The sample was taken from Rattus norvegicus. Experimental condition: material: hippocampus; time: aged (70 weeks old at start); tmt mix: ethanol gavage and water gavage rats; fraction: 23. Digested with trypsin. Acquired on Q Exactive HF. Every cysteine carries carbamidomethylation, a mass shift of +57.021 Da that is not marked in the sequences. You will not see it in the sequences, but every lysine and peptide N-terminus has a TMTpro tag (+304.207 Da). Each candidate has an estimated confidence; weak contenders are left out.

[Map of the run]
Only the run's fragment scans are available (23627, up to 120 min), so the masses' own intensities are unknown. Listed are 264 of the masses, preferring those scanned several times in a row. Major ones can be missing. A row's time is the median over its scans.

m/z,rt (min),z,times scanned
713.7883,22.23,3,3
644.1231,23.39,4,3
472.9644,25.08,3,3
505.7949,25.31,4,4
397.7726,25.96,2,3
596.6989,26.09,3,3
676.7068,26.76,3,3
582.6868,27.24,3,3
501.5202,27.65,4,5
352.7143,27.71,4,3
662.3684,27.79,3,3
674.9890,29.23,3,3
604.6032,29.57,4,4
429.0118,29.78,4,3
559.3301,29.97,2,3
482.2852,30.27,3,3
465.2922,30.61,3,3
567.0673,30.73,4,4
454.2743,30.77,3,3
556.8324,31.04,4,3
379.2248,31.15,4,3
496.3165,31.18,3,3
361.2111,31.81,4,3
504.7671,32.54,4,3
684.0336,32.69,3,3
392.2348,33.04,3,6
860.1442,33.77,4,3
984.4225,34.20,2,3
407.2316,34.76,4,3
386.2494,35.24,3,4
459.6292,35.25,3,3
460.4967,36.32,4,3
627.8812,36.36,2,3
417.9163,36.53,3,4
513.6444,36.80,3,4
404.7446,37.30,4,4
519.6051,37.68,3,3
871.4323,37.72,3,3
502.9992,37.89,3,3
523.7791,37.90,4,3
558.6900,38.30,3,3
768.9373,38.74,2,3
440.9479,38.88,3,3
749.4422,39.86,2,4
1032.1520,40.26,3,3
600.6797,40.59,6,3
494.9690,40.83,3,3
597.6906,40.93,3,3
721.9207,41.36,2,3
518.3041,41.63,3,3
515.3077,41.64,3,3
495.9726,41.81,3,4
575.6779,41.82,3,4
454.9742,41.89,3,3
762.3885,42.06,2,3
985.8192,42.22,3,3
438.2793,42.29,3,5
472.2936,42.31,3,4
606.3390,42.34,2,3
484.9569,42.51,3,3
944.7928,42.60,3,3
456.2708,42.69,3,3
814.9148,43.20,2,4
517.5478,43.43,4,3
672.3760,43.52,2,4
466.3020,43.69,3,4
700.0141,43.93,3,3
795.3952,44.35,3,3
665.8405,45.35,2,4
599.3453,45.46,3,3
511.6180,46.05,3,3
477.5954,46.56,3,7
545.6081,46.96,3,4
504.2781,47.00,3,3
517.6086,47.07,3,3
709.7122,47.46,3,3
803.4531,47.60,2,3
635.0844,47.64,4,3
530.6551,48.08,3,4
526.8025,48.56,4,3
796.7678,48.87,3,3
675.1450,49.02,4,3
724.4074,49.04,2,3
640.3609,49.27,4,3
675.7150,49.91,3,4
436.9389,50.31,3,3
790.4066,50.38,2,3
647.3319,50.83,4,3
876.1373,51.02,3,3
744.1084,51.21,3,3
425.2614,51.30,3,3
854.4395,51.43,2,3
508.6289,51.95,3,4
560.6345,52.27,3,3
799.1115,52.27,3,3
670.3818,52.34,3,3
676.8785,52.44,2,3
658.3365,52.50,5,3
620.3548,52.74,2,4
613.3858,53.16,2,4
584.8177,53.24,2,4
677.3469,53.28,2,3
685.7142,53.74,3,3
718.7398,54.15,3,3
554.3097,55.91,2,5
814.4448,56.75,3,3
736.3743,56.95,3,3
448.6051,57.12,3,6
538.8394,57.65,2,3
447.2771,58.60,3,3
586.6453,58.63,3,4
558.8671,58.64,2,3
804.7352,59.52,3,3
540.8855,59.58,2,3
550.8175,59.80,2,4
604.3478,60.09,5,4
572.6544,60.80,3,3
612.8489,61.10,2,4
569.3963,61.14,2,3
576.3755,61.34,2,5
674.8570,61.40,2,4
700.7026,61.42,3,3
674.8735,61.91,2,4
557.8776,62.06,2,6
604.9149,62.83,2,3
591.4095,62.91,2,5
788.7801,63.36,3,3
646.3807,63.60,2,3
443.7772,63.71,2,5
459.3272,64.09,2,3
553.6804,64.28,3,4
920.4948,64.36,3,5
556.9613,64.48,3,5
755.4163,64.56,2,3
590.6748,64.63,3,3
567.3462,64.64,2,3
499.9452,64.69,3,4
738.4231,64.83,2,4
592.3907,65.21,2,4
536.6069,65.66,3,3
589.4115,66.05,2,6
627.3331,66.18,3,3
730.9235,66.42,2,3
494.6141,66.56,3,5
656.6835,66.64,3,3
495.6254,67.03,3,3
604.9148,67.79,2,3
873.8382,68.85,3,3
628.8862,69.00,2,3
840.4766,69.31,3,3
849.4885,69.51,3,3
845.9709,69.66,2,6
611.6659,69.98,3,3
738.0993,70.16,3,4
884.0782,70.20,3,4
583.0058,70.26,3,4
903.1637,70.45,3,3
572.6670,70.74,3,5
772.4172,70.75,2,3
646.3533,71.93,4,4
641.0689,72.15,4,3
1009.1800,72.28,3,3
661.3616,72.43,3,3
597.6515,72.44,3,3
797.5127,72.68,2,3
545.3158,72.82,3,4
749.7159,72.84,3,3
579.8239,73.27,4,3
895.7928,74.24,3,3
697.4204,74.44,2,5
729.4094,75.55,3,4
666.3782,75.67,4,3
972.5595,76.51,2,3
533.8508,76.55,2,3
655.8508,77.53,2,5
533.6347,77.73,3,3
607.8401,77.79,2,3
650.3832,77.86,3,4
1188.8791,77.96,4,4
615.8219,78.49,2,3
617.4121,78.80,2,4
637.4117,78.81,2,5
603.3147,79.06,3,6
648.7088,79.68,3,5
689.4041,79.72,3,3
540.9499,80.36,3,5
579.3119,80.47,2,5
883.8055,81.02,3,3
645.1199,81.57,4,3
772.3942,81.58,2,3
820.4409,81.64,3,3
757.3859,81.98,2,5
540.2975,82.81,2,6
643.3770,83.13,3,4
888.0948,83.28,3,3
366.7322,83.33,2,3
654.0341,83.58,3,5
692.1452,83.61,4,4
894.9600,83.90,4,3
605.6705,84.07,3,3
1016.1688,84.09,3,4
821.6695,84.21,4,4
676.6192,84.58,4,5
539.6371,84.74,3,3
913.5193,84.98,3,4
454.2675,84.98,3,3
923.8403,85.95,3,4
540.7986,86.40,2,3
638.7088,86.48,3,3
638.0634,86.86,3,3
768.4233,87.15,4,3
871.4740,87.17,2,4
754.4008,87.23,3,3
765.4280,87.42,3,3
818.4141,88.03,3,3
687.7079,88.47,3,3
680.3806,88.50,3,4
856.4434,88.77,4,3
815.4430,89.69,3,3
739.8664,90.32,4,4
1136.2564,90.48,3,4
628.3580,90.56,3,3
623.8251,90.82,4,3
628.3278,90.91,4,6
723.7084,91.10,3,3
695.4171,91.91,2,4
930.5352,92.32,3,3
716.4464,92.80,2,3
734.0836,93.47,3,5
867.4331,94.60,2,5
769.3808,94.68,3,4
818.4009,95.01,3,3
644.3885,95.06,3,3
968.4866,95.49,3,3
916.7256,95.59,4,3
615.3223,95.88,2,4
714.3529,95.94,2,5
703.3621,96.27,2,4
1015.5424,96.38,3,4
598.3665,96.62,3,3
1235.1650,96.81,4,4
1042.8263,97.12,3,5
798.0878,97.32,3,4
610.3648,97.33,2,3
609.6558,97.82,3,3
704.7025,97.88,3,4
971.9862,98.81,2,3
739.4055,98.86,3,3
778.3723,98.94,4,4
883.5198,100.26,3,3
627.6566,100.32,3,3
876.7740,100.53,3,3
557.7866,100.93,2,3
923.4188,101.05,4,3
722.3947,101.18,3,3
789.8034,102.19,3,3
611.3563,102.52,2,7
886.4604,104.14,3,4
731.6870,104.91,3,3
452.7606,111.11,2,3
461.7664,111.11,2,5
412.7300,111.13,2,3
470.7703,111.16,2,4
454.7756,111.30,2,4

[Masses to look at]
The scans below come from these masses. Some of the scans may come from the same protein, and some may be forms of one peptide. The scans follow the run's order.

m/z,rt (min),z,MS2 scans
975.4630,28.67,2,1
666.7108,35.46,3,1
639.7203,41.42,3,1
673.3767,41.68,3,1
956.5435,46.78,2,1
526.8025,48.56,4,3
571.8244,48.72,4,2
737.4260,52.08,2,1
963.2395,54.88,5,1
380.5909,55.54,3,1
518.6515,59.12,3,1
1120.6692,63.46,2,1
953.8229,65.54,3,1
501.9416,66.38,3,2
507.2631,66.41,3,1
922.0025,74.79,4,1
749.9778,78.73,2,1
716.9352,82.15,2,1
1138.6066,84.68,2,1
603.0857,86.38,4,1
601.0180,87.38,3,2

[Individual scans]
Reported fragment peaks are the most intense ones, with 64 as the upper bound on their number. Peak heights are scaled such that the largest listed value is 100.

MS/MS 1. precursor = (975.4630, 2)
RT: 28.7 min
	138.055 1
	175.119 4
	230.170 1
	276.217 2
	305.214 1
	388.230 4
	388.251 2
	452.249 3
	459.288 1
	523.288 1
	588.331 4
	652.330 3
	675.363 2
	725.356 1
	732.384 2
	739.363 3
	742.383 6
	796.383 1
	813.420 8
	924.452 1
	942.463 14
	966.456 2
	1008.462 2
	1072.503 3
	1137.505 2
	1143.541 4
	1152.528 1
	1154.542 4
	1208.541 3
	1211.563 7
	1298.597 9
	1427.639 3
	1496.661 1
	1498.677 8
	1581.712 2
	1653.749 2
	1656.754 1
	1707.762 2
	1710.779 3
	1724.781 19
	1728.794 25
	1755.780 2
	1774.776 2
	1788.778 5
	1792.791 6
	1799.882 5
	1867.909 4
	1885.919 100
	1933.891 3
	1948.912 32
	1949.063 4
Matched peaks: 175.119 y1+ +R, 388.230 y4+ +AAA, 742.383 y8+, 813.420 y9+ +A, 942.463 y10+ +E, 1154.542 y12+ +PD, 1211.563 y13+ +G, 1298.597 y14+ +S, 1427.639 y15+ +E, 1498.677 y16+ +A, 452.249 b1+ +M(ox), 523.288 b2+ +A, 652.330 b3+ +E, 739.363 b4+ +S, 796.383 b5+ +G, 1008.462 b7+ +PD, 1137.505 b8+ +E, 1208.541 b9+ +A, 725.356 y8-NH3+, 924.452 y10-H2O+, 459.288 b2-CH4SO+, 588.331 b3-CH4SO+, 675.363 b4-CH4SO+, 732.384 b5-CH4SO+, 966.456 parent-H2O++, 305.214 tag ion
Candidate: M(ox)AESGPDEAPAGEAAAR
Confidence: near certain
Close rivals: none
From: Oxidation resistance protein 1 (Oxr1, Q4V8B0)

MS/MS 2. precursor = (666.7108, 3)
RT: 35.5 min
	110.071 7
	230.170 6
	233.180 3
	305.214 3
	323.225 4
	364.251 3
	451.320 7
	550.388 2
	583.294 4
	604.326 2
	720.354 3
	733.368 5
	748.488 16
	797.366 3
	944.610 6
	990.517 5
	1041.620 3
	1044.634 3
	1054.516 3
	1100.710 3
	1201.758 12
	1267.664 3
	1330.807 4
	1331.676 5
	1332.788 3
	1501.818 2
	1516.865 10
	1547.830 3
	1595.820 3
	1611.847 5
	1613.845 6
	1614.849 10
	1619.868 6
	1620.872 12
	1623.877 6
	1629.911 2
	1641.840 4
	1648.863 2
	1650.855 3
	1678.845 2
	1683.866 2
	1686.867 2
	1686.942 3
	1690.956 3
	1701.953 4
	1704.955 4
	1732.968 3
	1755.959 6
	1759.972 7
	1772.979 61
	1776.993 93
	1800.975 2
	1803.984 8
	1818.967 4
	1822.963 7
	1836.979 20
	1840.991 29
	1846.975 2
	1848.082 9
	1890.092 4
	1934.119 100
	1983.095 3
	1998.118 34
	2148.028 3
Matched peaks: 451.320 y1+ +K, 550.388 y2+ +V, 748.488 y4+ +PT, 944.610 y6+ +PV, 1100.710 y7+ +R, 1201.758 y8+ +T, 1330.807 y9+ +E, 797.366 b4+, 1054.516 b6+ +TR, 604.326 b3-CH4SO+, 733.368 b4-CH4SO+, 990.517 b6-CH4SO+, 364.251 a1+, 1998.118 parent+, 305.214 tag ion
Candidate: SM(ox)EETRPVPTVK
Confidence: very likely
Close rivals: none
From: Zinc finger ZZ-type and EF-hand domain containing 1 (Zzef1, D3ZG78)

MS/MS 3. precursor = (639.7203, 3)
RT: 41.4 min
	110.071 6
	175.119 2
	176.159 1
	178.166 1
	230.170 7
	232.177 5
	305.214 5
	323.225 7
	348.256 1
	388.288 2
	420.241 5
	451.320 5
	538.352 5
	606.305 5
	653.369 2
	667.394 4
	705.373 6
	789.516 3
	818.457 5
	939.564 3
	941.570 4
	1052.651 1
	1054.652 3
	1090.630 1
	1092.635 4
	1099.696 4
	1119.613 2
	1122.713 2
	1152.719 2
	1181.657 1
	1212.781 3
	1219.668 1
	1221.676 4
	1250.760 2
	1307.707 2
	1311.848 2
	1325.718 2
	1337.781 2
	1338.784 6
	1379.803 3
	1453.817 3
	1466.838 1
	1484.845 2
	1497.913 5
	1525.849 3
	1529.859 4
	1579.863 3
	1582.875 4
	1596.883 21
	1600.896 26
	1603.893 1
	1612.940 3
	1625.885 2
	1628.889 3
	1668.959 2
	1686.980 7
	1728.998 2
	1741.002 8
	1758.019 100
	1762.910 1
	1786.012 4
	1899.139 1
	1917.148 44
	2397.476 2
Matched peaks: 451.320 y1+ +K, 538.352 y2+ +S, 667.394 y3+ +E, 1099.696 y4+ +K, 1212.781 y5+ +I, 1311.848 y6+ +V, 1497.913 y8+ +GE, 420.241 b1+ +D, 606.305 b3+ +GE, 705.373 b4+ +V, 818.457 b5+ +I, 1250.760 b6+ +K, 1379.803 b7+ +E, 1466.838 b8+ +S, 1917.148 parent+, 305.214 tag ion
Candidate: DGEVIKESK
Confidence: very likely
Close rivals: none
From: Glial fibrillary acidic protein (Gfap, P47819)

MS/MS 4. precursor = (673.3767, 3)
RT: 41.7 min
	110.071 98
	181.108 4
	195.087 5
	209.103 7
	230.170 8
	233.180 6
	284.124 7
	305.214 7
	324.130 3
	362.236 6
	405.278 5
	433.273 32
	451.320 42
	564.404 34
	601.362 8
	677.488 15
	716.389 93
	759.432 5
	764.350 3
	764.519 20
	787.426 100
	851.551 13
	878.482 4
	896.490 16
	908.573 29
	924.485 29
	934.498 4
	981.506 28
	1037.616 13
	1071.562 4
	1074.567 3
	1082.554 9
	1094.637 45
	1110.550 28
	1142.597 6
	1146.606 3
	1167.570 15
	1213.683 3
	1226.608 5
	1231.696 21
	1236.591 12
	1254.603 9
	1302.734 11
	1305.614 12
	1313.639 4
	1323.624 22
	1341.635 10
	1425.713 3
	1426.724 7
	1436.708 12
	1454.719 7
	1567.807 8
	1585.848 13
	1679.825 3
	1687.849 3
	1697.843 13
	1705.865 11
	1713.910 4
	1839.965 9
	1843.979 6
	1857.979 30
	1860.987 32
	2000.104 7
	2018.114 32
Matched peaks: 451.320 y1+ +K, 564.404 y2+ +L, 677.488 y3+ +L, 764.519 y4+ +S, 851.551 y5+ +S, 908.573 y6+ +G, 1037.616 y7+ +E, 1094.637 y8+ +G, 1231.696 y9+ +H, 1302.734 y10+ +A, 1585.848 y13+ +PAD, 362.236 b1+ +G, 433.273 b2+ +A, 601.362 b4+ +PA, 716.389 b5+ +D, 787.426 b6+ +A, 924.485 b7+ +H, 981.506 b8+ +G, 1110.550 b9+ +E, 1167.570 b10+ +G, 1254.603 b11+ +S, 1341.635 b12+ +S, 1454.719 b13+ +L, 1567.807 b14+ +L, 1213.683 y9-H2O+, 1236.591 b11-H2O+, 1323.624 b12-H2O+, 1436.708 b13-H2O+, 405.278 a2+, 759.432 a6+, 896.490 a7+, 1082.554 a9+, 1226.608 a11+, 1313.639 a12+, 1426.724 a13+, 2018.114 parent+, 181.108 internal-AH-CO, 195.087 internal-HG, 209.103 internal-AH, 284.124 internal-PAD, 324.130 internal-DAH, 110.071 Imm-H, 305.214 tag ion
Candidate: GAPADAHGEGSSLLK
Confidence: near certain
Close rivals: none
From: Oxidation resistance protein 1 (Oxr1, Q4V8B0)

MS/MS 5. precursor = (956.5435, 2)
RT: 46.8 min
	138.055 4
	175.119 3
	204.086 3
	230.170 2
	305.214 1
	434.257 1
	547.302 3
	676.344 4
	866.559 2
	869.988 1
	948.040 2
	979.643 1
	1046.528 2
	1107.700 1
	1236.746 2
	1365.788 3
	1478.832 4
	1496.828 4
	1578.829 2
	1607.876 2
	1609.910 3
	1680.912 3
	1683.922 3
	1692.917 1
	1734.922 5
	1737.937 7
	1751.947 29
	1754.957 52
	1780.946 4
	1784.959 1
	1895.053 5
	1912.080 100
Matched peaks: 175.119 y1+ +R, 547.302 y4+ +MLQ, 676.344 y5+ +E, 1046.528 y8+ +LQE, 1478.832 y9+ +K, 434.257 b1+ +E, 866.559 b2+ +K, 979.643 b3+ +L, 1107.700 b4+ +Q, 1236.746 b5+ +E, 1365.788 b6+ +E, 1496.828 b7+ +M, 1609.910 b8+ +L, 1912.080 parent+, 305.214 tag ion
Candidate: EKLQEEMLQR
Confidence: near certain
Close rivals: none
From: Vimentin (Vim, P31000)

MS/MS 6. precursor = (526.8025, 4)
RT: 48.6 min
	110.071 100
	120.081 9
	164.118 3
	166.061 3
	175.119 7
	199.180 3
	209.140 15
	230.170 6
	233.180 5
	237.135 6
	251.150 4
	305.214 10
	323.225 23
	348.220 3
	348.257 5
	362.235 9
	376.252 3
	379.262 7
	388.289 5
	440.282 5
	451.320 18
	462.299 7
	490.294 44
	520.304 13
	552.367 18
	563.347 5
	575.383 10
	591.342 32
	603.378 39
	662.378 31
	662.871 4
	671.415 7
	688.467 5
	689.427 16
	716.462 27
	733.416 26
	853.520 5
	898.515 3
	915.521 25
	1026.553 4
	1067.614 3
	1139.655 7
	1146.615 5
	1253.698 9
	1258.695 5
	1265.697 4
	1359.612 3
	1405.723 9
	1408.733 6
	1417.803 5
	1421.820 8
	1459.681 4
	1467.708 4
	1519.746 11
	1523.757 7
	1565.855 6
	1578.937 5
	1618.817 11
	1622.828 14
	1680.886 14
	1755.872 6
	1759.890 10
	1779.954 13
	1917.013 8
Matched peaks: 451.320 y1+ +K, 552.367 y2+ +T, 689.427 y3+ +H, 915.521 y5+ +PE, 1258.695 y8+ +ITE, 376.252 b1+ +A, 520.304 b3+ +SG, 591.342 b4+ +A, 662.378 b5+ +A, 733.416 b6+ +A, 671.415 y3-H2O+, 1026.553 y6-H2O+, 348.257 a1+, 563.347 a4+, 110.071 Imm-H, 305.214 tag ion
Candidate: ASGAAAIITEPEHTK
Confidence: near certain
Close rivals: none
From: Protein RCC2 (Rcc2, F1LVV4)

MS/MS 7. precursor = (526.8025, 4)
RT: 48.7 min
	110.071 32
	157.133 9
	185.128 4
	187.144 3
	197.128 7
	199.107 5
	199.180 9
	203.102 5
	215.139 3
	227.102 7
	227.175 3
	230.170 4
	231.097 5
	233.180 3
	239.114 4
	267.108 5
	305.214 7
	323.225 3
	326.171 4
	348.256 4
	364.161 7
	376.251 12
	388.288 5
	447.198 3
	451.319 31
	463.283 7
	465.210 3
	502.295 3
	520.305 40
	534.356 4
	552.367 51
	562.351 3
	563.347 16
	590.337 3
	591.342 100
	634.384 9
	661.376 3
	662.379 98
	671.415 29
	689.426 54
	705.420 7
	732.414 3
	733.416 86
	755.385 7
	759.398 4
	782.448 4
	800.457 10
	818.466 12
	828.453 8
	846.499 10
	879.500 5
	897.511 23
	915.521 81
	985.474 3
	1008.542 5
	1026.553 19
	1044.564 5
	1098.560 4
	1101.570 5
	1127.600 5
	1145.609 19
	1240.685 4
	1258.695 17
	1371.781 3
The same precursor as scan 6 and at about the same time. Shared peaks include scan 6's b4+, b5+, b6+, y1+, y2+, y3+, y5+ and y8+.
Matched peaks: 451.319 y1+ +K, 552.367 y2+ +T, 689.426 y3+ +H, 818.466 y4+ +E, 915.521 y5+ +P, 1044.564 y6+ +E, 1145.609 y7+ +T, 1258.695 y8+ +I, 1371.781 y9+ +I, 376.251 b1+ +A, 463.283 b2+ +S, 520.305 b3+ +G, 591.342 b4+ +A, 662.379 b5+ +A, 733.416 b6+ +A, 846.499 b7+ +I, 534.356 y2-H2O+, 671.415 y3-H2O+, 800.457 y4-H2O+, 897.511 y5-H2O+, 1026.553 y6-H2O+, 1127.600 y7-H2O+, 1240.685 y8-H2O+, 502.295 b3-H2O+, 348.256 a1+, 563.347 a4+, 634.384 a5+, 705.420 a6+, 157.133 internal-AI-CO, 185.128 internal-AI, 187.144 internal-IT-CO, 197.128 internal-IT-H2O, 199.107 internal-EP-CO, 199.180 internal-II-CO, 203.102 internal-TE-CO, 215.139 internal-IT, 227.102 internal-EP, 227.175 internal-II, 231.097 internal-TE, 239.114 internal-HT, 267.108 internal-EH, 364.161 internal-PEH, 465.210 internal-PEHT, 110.071 Imm-H, 305.214 tag ion
Candidate: ASGAAAIITEPEHTK
Confidence: near certain
Close rivals: none
From: Protein RCC2 (Rcc2, F1LVV4)

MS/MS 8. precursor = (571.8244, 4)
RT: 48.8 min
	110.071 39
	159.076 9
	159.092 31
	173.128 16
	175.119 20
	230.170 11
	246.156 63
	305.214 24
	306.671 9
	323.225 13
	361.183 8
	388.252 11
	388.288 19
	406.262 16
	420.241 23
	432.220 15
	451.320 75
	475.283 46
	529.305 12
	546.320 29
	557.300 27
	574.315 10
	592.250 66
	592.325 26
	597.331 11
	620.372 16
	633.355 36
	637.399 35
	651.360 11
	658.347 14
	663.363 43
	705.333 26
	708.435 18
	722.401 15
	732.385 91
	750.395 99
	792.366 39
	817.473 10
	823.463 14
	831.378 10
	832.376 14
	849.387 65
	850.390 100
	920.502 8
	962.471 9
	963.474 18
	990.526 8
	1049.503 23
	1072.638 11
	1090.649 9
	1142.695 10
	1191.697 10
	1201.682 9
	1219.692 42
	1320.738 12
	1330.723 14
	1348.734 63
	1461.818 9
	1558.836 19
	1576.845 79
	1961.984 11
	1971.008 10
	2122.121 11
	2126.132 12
Matched peaks: 451.320 y1+ +K, 637.399 y2+ +W, 708.435 y3+ +A, 823.463 y4+ +D, 420.241 b1+ +D, 557.300 b2+ +H, 658.347 b3+ +T, 1090.649 b4+ +K, 1219.692 b5+ +E, 1348.734 b6+ +E, 1461.818 b7+ +L, 1576.845 b8+ +D, 620.372 y2-NH3+, 1072.638 b4-H2O+, 1201.682 b5-H2O+, 1330.723 b6-H2O+, 722.401 b7-H2O++, 1558.836 b8-H2O+, 529.305 a2+, 1191.697 a5+, 1320.738 a6+, 110.071 Imm-H, 159.092 Imm-W, 305.214 tag ion
Candidate: DHTKEELDAWK
Confidence: near certain
Close rivals: none
From: von Willebrand factor A domain-containing protein 8 (Vwa8, A0A0G2K3W1)

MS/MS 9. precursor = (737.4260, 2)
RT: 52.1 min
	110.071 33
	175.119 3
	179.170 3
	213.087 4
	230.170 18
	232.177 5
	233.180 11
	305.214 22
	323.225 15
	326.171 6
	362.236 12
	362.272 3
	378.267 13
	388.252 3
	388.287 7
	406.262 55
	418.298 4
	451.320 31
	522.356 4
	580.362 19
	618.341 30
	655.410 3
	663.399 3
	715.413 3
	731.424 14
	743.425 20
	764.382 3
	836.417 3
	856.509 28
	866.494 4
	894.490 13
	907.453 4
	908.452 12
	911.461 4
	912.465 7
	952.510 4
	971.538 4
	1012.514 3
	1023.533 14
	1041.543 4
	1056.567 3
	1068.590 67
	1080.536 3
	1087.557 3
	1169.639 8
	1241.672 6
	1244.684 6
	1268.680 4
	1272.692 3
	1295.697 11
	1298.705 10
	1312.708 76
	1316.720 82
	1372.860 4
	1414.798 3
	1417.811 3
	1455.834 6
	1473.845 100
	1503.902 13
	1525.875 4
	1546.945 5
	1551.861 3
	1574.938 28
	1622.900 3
Matched peaks: 451.320 y1+ +K, 580.362 y2+ +E, 743.425 y3+ +Y, 856.509 y4+ +L, 971.538 y5+ +D, 1068.590 y6+ +P, 406.262 b1+ +T, 618.341 b3+ +PD, 731.424 b4+ +L, 894.490 b5+ +Y, 1023.533 b6+ +E, 378.267 a1+, 866.494 a5+, 1473.845 parent+, 326.171 internal-PDL, 305.214 tag ion
Candidate: TPDLYEK
Confidence: near certain
Close rivals: none
From: Zinc finger ZZ-type and EF-hand domain containing 1 (Zzef1, D3ZG78)

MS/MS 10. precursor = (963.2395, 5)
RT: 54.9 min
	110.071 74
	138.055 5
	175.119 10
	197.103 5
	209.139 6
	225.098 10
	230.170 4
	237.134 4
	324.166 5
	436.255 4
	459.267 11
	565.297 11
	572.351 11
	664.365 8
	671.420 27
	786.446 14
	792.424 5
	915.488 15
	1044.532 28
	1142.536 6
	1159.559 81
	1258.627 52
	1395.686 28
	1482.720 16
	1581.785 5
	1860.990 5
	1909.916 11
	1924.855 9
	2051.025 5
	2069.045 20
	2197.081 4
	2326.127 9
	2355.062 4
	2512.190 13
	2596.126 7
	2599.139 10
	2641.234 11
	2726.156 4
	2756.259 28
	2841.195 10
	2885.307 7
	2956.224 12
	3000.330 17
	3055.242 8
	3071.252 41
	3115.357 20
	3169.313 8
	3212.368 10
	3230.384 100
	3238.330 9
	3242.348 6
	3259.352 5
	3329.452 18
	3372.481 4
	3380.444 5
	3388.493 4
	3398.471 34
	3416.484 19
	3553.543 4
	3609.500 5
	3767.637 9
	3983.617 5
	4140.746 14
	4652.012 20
Matched peaks: 175.119 y1+ +R, 459.267 y4+ +GVQ, 572.351 y5+ +L, 671.420 y6+ +V, 786.446 y7+ +D, 915.488 y8+ +E, 1044.532 y9+ +E, 1159.559 y10+ +D, 1258.627 y11+ +V, 1395.686 y12+ +H, 1482.720 y13+ +S, 1581.785 y14+ +V, 436.255 b1+ +M, 565.297 b2+ +E, 664.365 b3+ +V, 792.424 b4+ +Q, 2069.045 b12+, 1142.536 y10-NH3+, 2051.025 b12-H2O+, 197.103 internal-SH-CO, 209.139 internal-HV-CO, 225.098 internal-SH, 237.134 internal-HV, 324.166 internal-VSH, 110.071 Imm-H
Candidate: MEVQGEEEKREDEEGEEDEDDDVSHVDEEDVLGVQR
Confidence: very likely
Close rivals: none
From: Peroxisomal membrane protein PEX14 (Pex14, Q642G4)

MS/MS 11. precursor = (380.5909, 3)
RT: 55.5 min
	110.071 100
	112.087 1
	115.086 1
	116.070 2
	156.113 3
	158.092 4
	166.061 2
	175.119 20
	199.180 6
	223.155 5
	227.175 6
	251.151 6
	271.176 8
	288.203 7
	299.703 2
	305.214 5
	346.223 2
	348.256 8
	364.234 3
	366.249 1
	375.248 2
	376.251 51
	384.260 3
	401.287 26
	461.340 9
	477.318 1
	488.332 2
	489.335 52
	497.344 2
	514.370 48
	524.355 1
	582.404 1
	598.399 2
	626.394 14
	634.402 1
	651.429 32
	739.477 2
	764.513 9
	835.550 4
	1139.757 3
Matched peaks: 175.119 y1+ +R, 288.203 y2+ +L, 401.287 y3+ +L, 514.370 y4+ +L, 651.429 y5+ +H, 764.513 y6+ +I, 376.251 b1+ +A, 489.335 b2+ +I, 626.394 b3+ +H, 739.477 b4+ +L, 158.092 y1-NH3+, 271.176 y2-NH3+, 384.260 y3-NH3+, 497.344 y4-NH3+, 634.402 y5-NH3+, 348.256 a1+, 461.340 a2+, 598.399 a3+, 1139.757 parent+, 199.180 internal-LL-CO, 223.155 internal-IH-CO, 227.175 internal-LL, 251.151 internal-IH, 364.234 internal-IHL, 477.318 internal-IHLL, 110.071 Imm-H, 112.087 Imm-R-NH3, 305.214 tag ion
Candidate: AIHLLLR
Confidence: near certain
Close rivals: none
From: Zinc finger ZZ-type and EF-hand domain containing 1 (Zzef1, D3ZG78)

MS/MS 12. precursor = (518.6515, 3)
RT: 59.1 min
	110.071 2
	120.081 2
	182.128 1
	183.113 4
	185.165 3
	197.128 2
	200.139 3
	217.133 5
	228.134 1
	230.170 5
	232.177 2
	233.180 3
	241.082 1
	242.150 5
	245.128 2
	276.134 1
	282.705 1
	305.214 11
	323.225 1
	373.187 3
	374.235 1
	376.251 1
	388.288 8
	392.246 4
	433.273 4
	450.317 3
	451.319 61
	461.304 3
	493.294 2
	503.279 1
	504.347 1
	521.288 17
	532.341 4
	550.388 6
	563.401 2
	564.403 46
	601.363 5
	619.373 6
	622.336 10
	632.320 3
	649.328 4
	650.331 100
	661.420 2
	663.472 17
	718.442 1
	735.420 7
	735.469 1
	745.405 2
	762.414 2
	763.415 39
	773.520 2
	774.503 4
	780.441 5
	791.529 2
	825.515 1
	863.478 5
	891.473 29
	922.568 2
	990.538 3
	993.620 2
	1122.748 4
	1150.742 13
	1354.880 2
Matched peaks: 451.319 y1+ +K, 564.403 y2+ +I, 282.705 y2++, 663.472 y3+ +V, 791.529 y4+ +Q, 392.246 b1+ +S, 521.288 b2+ +E, 650.331 b3+ +E, 763.415 b4+ +L, 891.473 b5+ +Q, 990.538 b6+ +V, 773.520 y4-H2O+, 774.503 y4-NH3+, 503.279 b2-H2O+, 632.320 b3-H2O+, 745.405 b4-H2O+, 493.294 a2+, 622.336 a3+, 735.420 a4+, 863.478 a5+, 200.139 internal-QV-CO, 228.134 internal-QV, 242.150 internal-LQ, 305.214 tag ion
Candidate: SEELQVIK
Confidence: near certain
Close rivals: none
From: von Willebrand factor A domain-containing protein 8 (Vwa8, A0A0G2K3W1)

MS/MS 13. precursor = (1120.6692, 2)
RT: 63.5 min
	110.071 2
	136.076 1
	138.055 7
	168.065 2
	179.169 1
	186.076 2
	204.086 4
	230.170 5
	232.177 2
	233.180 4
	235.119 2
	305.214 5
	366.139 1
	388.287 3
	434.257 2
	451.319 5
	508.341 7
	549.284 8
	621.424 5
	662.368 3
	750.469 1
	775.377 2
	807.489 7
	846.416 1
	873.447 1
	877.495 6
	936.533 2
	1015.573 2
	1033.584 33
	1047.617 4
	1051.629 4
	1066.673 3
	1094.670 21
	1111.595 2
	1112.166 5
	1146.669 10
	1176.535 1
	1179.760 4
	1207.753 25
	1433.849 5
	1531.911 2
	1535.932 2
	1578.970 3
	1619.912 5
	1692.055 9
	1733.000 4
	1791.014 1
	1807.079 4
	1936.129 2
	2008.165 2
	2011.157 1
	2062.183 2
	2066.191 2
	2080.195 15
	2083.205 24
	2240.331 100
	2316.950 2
Matched peaks: 451.319 y1+ +K, 508.341 y2+ +G, 621.424 y3+ +L, 750.469 y4+ +E, 807.489 y5+ +G, 936.533 y6+ +E, 1033.584 y7+ +P, 1146.669 y8+ +L, 1578.970 y9+ +K, 1692.055 y10+ +L, 1807.079 y11+ +D, 434.257 b1+ +E, 549.284 b2+ +D, 662.368 b3+ +L, 1094.670 b4+ +K, 1207.753 b5+ +L, 1433.849 b7+ +PE, 1619.912 b9+ +GE, 1733.000 b10+ +L, 1015.573 y7-H2O+, 1066.673 a4+, 1179.760 a5+, 1112.166 parent-NH3++, 2240.331 parent+, 305.214 tag ion
Candidate: EDLKLPEGELGK
Confidence: near certain
Close rivals: none
From: Eukaryotic translation initiation factor 5A (Eif5a2, G3V7J7)

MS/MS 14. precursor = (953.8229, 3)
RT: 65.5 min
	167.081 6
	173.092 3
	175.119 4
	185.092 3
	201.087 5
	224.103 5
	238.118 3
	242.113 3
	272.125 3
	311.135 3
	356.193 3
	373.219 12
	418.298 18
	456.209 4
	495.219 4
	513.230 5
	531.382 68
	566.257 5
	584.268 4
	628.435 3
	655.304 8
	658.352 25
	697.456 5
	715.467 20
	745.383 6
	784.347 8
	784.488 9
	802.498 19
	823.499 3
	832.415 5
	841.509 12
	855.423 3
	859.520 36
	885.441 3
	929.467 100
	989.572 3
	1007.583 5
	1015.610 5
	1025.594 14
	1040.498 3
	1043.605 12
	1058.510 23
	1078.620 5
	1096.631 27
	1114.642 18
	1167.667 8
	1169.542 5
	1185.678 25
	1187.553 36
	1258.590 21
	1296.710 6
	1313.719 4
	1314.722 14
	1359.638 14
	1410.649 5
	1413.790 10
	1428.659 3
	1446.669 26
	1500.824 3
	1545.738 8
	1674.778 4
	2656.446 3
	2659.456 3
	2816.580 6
Matched peaks: 175.119 y1+ +R, 373.219 y3+ +PT, 658.352 y6+ +PST, 745.383 y7+ +S, 832.415 y8+ +S, 929.467 y9+ +P, 1058.510 y10+ +E, 1187.553 y11+ +E, 1258.590 y12+ +A, 1359.638 y13+ +T, 1446.669 y14+ +S, 1545.738 y15+ +V, 1674.778 y16+ +E, 418.298 b1+ +L, 531.382 b2+ +L, 628.435 b3+ +P, 715.467 b4+ +S, 802.498 b5+ +S, 859.520 b6+ +G, 1043.605 b8+ +PS, 1114.642 b9+ +A, 1185.678 b10+ +A, 1314.722 b11+ +E, 1413.790 b12+ +V, 1500.824 b13+ +S, 356.193 y3-NH3+, 1040.498 y10-H2O+, 1169.542 y11-H2O+, 1428.659 y14-H2O+, 697.456 b4-H2O+, 784.488 b5-H2O+, 841.509 b6-H2O+, 1025.594 b8-H2O+, 1096.631 b9-H2O+, 1167.667 b10-H2O+, 1296.710 b11-H2O+, 1015.610 a8+, 167.081 internal-PS-H2O, 173.092 internal-TA, 185.092 internal-PS, 201.087 internal-AE, 224.103 internal-SGP-H2O, 242.113 internal-SGP, 272.125 internal-PSS, 456.209 internal-PSAAE, 513.230 internal-PSSGPS
Candidate: LLPSSGPSAAEVSTAEEPSSPSTPTR
Confidence: near certain
Close rivals: none
From: Zinc finger ZZ-type and EF-hand domain containing 1 (Zzef1, D3ZG78)

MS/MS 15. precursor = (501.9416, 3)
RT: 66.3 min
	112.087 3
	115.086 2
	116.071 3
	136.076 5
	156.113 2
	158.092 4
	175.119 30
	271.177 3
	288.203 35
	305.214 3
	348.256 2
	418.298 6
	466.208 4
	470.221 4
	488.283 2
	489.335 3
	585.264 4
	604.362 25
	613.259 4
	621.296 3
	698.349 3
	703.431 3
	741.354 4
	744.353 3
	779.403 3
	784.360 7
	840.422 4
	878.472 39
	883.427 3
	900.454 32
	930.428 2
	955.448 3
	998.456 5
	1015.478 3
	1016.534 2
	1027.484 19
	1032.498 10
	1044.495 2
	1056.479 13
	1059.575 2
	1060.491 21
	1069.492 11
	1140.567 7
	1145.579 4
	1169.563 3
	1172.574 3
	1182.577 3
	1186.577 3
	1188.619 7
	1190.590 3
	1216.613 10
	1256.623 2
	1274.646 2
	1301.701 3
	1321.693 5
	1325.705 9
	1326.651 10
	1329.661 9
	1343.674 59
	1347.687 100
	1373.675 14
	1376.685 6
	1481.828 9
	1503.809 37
Matched peaks: 175.119 y1+ +R, 288.203 y2+ +L, 488.283 y4+ +AE, 779.403 y6+ +YQ, 878.472 y7+ +V, 1015.478 y8+ +D(na), 418.298 b1+ +L, 489.335 b2+ +A, 1016.534 b6+, 1216.613 b8+ +AE, 158.092 y1-NH3+, 271.177 y2-NH3+, 998.456 y8-NH3+, 1069.492 y9-NH3+, 1188.619 a8+, 1503.809 parent+, 112.087 Imm-R-NH3, 136.076 Imm-Y, 305.214 tag ion
Candidate: LADVYQAELR and a sodium ion in place of a proton (+21.982 Da), position not fixed by the fragments
Confidence: very likely
Close rivals: none
From: Glial fibrillary acidic protein (Gfap, P47819)

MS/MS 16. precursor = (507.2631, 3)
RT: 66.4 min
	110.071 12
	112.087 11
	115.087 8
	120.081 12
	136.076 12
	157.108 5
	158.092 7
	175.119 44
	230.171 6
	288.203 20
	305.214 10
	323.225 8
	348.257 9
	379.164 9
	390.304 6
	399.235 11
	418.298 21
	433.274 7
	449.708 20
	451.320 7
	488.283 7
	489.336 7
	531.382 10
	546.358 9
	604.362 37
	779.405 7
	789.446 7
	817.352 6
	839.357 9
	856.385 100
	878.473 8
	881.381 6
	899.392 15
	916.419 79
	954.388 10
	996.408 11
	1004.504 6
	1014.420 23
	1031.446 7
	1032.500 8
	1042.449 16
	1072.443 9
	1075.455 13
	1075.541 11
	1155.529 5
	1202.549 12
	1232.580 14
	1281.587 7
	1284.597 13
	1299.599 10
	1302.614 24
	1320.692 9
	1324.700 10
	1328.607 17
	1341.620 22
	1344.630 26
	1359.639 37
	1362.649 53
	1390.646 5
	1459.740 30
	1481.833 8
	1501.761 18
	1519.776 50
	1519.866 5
Against scan 15, the neutral mass is about 15.96 Da heavier. Shared peaks include scan 15's b1+, b2+, y1+, y2+, y4+, y6+ and y7+. Shifted by that mass: scan 15's b6+ to 1032.500, b8+ to 1232.580, y8+ to 1031.446.
Matched peaks: 175.119 y1+ +R, 288.203 y2+ +L, 488.283 y4+ +AE, 779.405 y6+ +YQ, 878.473 y7+ +V, 1031.446 y8+ +D(ca), 418.298 b1+ +L, 489.336 b2+ +A, 1032.500 b6+, 1232.580 b8+ +AE, 157.108 y1-H2O+, 158.092 y1-NH3+, 399.235 y3-H2O+, 1014.420 y8-NH3+, 390.304 a1+, 1004.504 a6+, 1519.776 parent+, 112.087 Imm-R-NH3, 136.076 Imm-Y, 305.214 tag ion
Candidate: LADVYQAELR, carrying a calcium ion in place of two protons (+37.947 Da) at an undetermined site
Confidence: very likely
Close rivals: none
From: Glial fibrillary acidic protein (Gfap, P47819)

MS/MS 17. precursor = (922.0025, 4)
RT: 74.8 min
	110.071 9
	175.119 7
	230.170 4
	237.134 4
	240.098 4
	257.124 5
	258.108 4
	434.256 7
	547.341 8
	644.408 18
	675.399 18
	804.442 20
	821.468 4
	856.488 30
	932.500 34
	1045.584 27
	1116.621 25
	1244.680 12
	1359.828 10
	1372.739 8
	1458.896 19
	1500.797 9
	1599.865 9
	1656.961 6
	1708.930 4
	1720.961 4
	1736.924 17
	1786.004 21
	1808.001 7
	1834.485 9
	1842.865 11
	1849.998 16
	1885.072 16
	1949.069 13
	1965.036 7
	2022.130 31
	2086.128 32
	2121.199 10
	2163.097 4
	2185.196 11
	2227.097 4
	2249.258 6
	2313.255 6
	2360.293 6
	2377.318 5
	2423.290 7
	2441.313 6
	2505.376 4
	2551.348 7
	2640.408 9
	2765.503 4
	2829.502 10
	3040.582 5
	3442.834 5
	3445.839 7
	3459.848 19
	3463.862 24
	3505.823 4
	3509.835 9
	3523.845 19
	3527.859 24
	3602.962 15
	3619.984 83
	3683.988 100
Matched peaks: 175.119 y1+ +R, 644.408 y6+, 856.488 y8+ +PD, 1359.828 y10+ +AK, 1458.896 y11+ +V, 1720.961 y13+ +M(ox)D, 1849.998 y14+ +E, 1949.069 y15+ +V, 2086.128 y16+ +H, 2185.196 y17+ +V, 2313.255 y18+ +Q, 2441.313 y19+ +Q, 2640.408 y21+ +AQ, 434.256 b1+ +E, 547.341 b2+ +L, 675.399 b3+ +Q, 804.442 b4+ +E, 932.500 b5+ +Q, 1045.584 b6+ +L, 1116.621 b7+ +A, 1244.680 b8+ +Q, 1372.739 b9+ +Q, 1500.797 b10+ +Q, 1599.865 b11+ +V, 1736.924 b12+ +H, 1965.036 b14+ +VE, 2227.097 b16+ +M(ox)D, 2829.502 b19+ +VAK, 1656.961 y13-CH4SO+, 1786.004 y14-CH4SO+, 1885.072 y15-CH4SO+, 2022.130 y16-CH4SO+, 2121.199 y17-CH4SO+, 2249.258 y18-CH4SO+, 2377.318 y19-CH4SO+, 2423.290 y19-H2O+, 2505.376 y20-CH4SO+, 2551.348 y20-H2O+, 2163.097 b16-CH4SO+, 2765.503 b19-CH4SO+, 1708.930 a12+, 237.134 internal-VH, 240.098 internal-QE-H2O, 257.124 internal-QQ, 258.108 internal-QE, 110.071 Imm-H
Candidate: ELQEQLAQQQVHVEM(ox)DVAKPDLTAALR
Confidence: near certain
Close rivals: none
From: Glial fibrillary acidic protein (Gfap, P47819)

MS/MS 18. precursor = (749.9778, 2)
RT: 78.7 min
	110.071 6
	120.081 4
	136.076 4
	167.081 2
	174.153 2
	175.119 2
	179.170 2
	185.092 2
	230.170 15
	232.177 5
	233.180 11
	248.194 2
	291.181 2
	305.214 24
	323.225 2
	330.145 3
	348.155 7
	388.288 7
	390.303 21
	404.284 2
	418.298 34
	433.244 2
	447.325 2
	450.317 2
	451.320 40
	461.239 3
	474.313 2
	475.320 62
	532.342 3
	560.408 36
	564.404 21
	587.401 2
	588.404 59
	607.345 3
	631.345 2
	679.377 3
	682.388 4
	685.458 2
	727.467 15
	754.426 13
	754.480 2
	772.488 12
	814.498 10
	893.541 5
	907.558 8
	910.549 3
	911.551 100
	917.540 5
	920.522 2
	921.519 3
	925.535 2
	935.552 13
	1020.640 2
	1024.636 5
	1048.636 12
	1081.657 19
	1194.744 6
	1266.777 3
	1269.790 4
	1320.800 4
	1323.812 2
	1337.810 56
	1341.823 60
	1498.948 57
Matched peaks: 451.320 y1+ +K, 564.404 y2+ +L, 727.467 y3+ +Y, 814.498 y4+ +S, 911.551 y5+ +P, 1024.636 y6+ +L, 1081.657 y7+ +G, 418.298 b1+ +L, 475.320 b2+ +G, 588.404 b3+ +L, 685.458 b4+ +P, 772.488 b5+ +S, 935.552 b6+ +Y, 1048.636 b7+ +L, 893.541 y5-H2O+, 754.480 b5-H2O+, 917.540 b6-H2O+, 390.303 a1+, 447.325 a2+, 560.408 a3+, 907.558 a6+, 1020.640 a7+, 1498.948 parent+, 167.081 internal-PS-H2O, 185.092 internal-PS, 330.145 internal-PSY-H2O, 348.155 internal-PSY, 461.239 internal-LPSY, 136.076 Imm-Y, 305.214 tag ion
Candidate: LGLPSYLK
Confidence: near certain
Close rivals: none
From: Protein-serine O-palmitoleoyltransferase porcupine (Porcn, A0A8I5Y6B0)

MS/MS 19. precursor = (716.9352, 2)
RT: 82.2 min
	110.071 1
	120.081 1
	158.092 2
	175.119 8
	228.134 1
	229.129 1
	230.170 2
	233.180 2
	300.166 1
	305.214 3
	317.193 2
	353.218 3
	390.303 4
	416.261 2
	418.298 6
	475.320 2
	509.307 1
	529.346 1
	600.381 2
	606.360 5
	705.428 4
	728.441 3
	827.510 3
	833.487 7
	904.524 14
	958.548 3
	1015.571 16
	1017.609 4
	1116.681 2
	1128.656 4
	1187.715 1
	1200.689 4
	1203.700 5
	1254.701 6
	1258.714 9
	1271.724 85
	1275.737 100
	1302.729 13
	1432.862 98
Matched peaks: 175.119 y1+ +R, 317.193 y3+ +AA, 416.261 y4+ +V, 529.346 y5+ +I, 600.381 y6+ +A, 728.441 y7+ +Q, 827.510 y8+ +V, 958.548 y9+ +M, 1015.571 y10+ +G, 418.298 b1+ +L, 475.320 b2+ +G, 606.360 b3+ +M, 705.428 b4+ +V, 833.487 b5+ +Q, 904.524 b6+ +A, 1017.609 b7+ +I, 1116.681 b8+ +V, 1187.715 b9+ +A, 158.092 y1-NH3+, 229.129 y2-NH3+, 300.166 y3-NH3+, 390.303 a1+, 1432.862 parent+, 305.214 tag ion
Candidate: LGMVQAIVAAR
Confidence: near certain
Close rivals: none
From: Laminin subunit beta-2 (Lamb2, P15800)

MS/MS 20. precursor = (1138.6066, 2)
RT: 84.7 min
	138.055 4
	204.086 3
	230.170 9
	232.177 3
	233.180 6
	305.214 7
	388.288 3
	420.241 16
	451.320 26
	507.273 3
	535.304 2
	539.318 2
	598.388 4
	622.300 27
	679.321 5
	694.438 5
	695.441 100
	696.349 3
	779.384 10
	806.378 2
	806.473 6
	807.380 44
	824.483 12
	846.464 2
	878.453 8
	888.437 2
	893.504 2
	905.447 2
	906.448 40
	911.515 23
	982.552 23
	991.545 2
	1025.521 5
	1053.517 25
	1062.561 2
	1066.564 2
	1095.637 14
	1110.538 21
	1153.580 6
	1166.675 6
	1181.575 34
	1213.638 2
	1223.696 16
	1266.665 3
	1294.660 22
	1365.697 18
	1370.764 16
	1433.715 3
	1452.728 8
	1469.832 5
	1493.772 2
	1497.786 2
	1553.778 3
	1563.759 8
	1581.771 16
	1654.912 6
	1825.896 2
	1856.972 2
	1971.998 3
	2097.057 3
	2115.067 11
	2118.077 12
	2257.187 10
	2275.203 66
Matched peaks: 451.320 y1+ +K, 598.388 y2+ +F, 695.441 y3+ +P, 824.483 y4+ +E, 911.515 y5+ +S, 982.552 y6+ +A, 1095.637 y7+ +L, 1166.675 y8+ +A, 1223.696 y9+ +G, 1370.764 y10+ +F, 1469.832 y11+ +V, 1654.912 y13+ +GQ, 1856.972 y15+ +SD, 420.241 b1+ +D, 507.273 b2+ +S, 622.300 b3+ +D, 679.321 b4+ +G, 807.380 b5+ +Q, 906.448 b6+ +V, 1053.517 b7+ +F, 1110.538 b8+ +G, 1181.575 b9+ +A, 1294.660 b10+ +L, 1365.697 b11+ +A, 1452.728 b12+ +S, 1581.771 b13+ +E, 1825.896 b15+ +PF, 806.473 y4-H2O+, 893.504 y5-H2O+, 888.437 b6-H2O+, 1563.759 b13-H2O+, 779.384 a5+, 878.453 a6+, 1025.521 a7+, 1153.580 a9+, 1266.665 a10+, 1553.778 a13+, 305.214 tag ion
Candidate: DSDGQVFGALASEPFK
Confidence: near certain
Close rivals: none
From: Oxidation resistance protein 1 (Oxr1, Q4V8B0)

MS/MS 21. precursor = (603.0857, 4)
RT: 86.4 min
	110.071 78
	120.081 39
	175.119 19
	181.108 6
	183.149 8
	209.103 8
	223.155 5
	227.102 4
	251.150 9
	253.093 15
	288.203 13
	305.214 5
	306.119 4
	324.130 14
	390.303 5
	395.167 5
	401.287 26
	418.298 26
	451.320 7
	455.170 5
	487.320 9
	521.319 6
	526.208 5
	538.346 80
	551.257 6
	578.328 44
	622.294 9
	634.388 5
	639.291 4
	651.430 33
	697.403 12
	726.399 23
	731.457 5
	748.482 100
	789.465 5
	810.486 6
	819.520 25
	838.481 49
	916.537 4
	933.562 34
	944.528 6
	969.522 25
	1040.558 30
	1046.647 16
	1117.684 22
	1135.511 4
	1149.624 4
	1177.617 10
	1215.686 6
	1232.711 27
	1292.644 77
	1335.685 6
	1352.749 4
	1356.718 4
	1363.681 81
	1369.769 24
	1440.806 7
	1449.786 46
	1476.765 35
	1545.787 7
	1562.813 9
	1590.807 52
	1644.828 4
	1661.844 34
Matched peaks: 175.119 y1+ +R, 288.203 y2+ +L, 401.287 y3+ +I, 538.346 y4+ +H, 651.430 y5+ +L, 748.482 y6+ +P, 819.520 y7+ +A, 933.562 y8+ +N, 1046.647 y9+ +L, 1117.684 y10+ +A, 1232.711 y11+ +D, 1369.769 y12+ +H, 1440.806 y13+ +A, 418.298 b1+ +I, 578.328 b2+ +C, 838.481 b4+ +FL, 969.522 b5+ +M, 1040.558 b6+ +A, 1177.617 b7+ +H, 1292.644 b8+ +D, 1363.681 b9+ +A, 1476.765 b10+ +L, 1590.807 b11+ +N, 1661.844 b12+ +A, 521.319 y4-NH3+, 731.457 y6-NH3+, 916.537 y8-NH3+, 1215.686 y11-NH3+, 1352.749 y12-NH3+, 1644.828 b12-NH3+, 390.303 a1+, 697.403 a3+, 810.486 a4+, 1149.624 a7+, 1335.685 a9+, 1562.813 a11+, 181.108 internal-AH-CO, 209.103 internal-AH, 223.155 internal-LH-CO, 251.150 internal-LH, 253.093 internal-HD, 324.130 internal-AHD, 395.167 internal-AHDA, 455.170 internal-MAHD, 110.071 Imm-H, 120.081 Imm-F, 305.214 tag ion
Candidate: ICFLMAHDALNAPLHILR
Confidence: near certain
Close rivals: none
From: Zinc finger ZZ-type and EF-hand domain containing 1 (Zzef1, D3ZG78)

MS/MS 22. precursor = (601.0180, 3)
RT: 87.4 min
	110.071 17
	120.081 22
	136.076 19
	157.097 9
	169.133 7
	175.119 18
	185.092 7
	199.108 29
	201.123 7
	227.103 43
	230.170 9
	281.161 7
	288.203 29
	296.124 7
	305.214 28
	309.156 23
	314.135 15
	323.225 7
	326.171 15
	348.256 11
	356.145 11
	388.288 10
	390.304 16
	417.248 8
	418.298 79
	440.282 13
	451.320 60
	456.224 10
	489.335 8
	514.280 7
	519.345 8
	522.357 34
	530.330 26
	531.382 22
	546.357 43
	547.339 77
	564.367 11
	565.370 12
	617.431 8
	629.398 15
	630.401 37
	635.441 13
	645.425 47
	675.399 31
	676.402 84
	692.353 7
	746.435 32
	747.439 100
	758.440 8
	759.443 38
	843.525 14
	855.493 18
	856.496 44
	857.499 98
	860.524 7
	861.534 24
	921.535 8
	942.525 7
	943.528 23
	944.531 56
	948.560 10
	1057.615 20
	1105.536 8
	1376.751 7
Matched peaks: 175.119 y1+ +R, 288.203 y2+ +L, 417.248 y3+ +E, 530.330 y4+ +L, 629.398 y5+ +V, 758.440 y6+ +E, 855.493 y7+ +P, 942.525 y8+ +S, 418.298 b1+ +L, 547.339 b2+ +E, 675.399 b3+ +Q, 746.435 b4+ +A, 390.304 a1+, 519.345 a2+, 296.124 internal-SPE-H2O, 314.135 internal-SPE, 326.171 internal-PEV, 305.214 tag ion
Candidate: LEQALSPEVLELR
Confidence: near certain
Close rivals: none
From: BolA-like protein 1 (Bola1, A0A8I6AAH7)

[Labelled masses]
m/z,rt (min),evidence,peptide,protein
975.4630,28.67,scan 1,M(ox)AESGPDEAPAGEAAAR,Oxr1
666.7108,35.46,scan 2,SM(ox)EETRPVPTVK,Zzef1
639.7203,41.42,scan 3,DGEVIKESK,Gfap
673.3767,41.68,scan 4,GAPADAHGEGSSLLK,Oxr1
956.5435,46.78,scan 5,EKLQEEMLQR,Vim
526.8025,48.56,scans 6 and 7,ASGAAAIITEPEHTK,Rcc2
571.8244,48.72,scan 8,DHTKEELDAWK,Vwa8
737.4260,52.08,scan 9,TPDLYEK,Zzef1
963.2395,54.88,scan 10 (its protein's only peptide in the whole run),MEVQGEEEKREDEEGEEDEDDDVSHVDEEDVLGVQR,Pex14 (rests on one peptide)
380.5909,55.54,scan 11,AIHLLLR,Zzef1
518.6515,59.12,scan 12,SEELQVIK,Vwa8
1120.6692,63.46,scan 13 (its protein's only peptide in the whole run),EDLKLPEGELGK,Eif5a2 (rests on one peptide)
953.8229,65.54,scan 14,LLPSSGPSAAEVSTAEEPSSPSTPTR,Zzef1
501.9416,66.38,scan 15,LADVYQAELR with a sodium ion in place of a proton (+21.982 Da); the site is not settled,Gfap
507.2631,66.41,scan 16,"LADVYQAELR, carrying a calcium ion in place of two protons (+37.947 Da) at an undetermined site",Gfap
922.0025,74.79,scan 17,ELQEQLAQQQVHVEM(ox)DVAKPDLTAALR,Gfap
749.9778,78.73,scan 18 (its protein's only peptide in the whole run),LGLPSYLK,Porcn (rests on one peptide)
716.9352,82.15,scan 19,LGMVQAIVAAR,Lamb2
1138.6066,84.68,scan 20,DSDGQVFGALASEPFK,Oxr1
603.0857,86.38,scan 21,ICFLMAHDALNAPLHILR,Zzef1
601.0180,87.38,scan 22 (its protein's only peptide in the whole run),LEQALSPEVLELR,Bola1 (rests on one peptide)

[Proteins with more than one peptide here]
- Scans 1, 4 and 20: 3 peptides of Oxidation resistance protein 1 (Oxr1, Q4V8B0). These scans cover residues 526-540, 626-642 and 734-749 of its 839 residues.
- Scans 2, 9, 11, 14 and 21: 5 peptides of Zinc finger ZZ-type and EF-hand domain containing 1 (Zzef1, D3ZG78). These scans cover residues 1348-1354, 1497-1522, 1538-1549, 2469-2486 and 2850-2856 of its 2965 residues.
- Scans 3, 15, 16 and 17: 3 peptides of Glial fibrillary acidic protein (Gfap, P47819). These scans cover residues 110-119, 208-234 and 415-423 of its 430 residues.
- Scans 8 and 12: 2 peptides of von Willebrand factor A domain-containing protein 8 (Vwa8, A0A0G2K3W1). These scans cover residues 217-227 and 613-620 of its 1905 residues.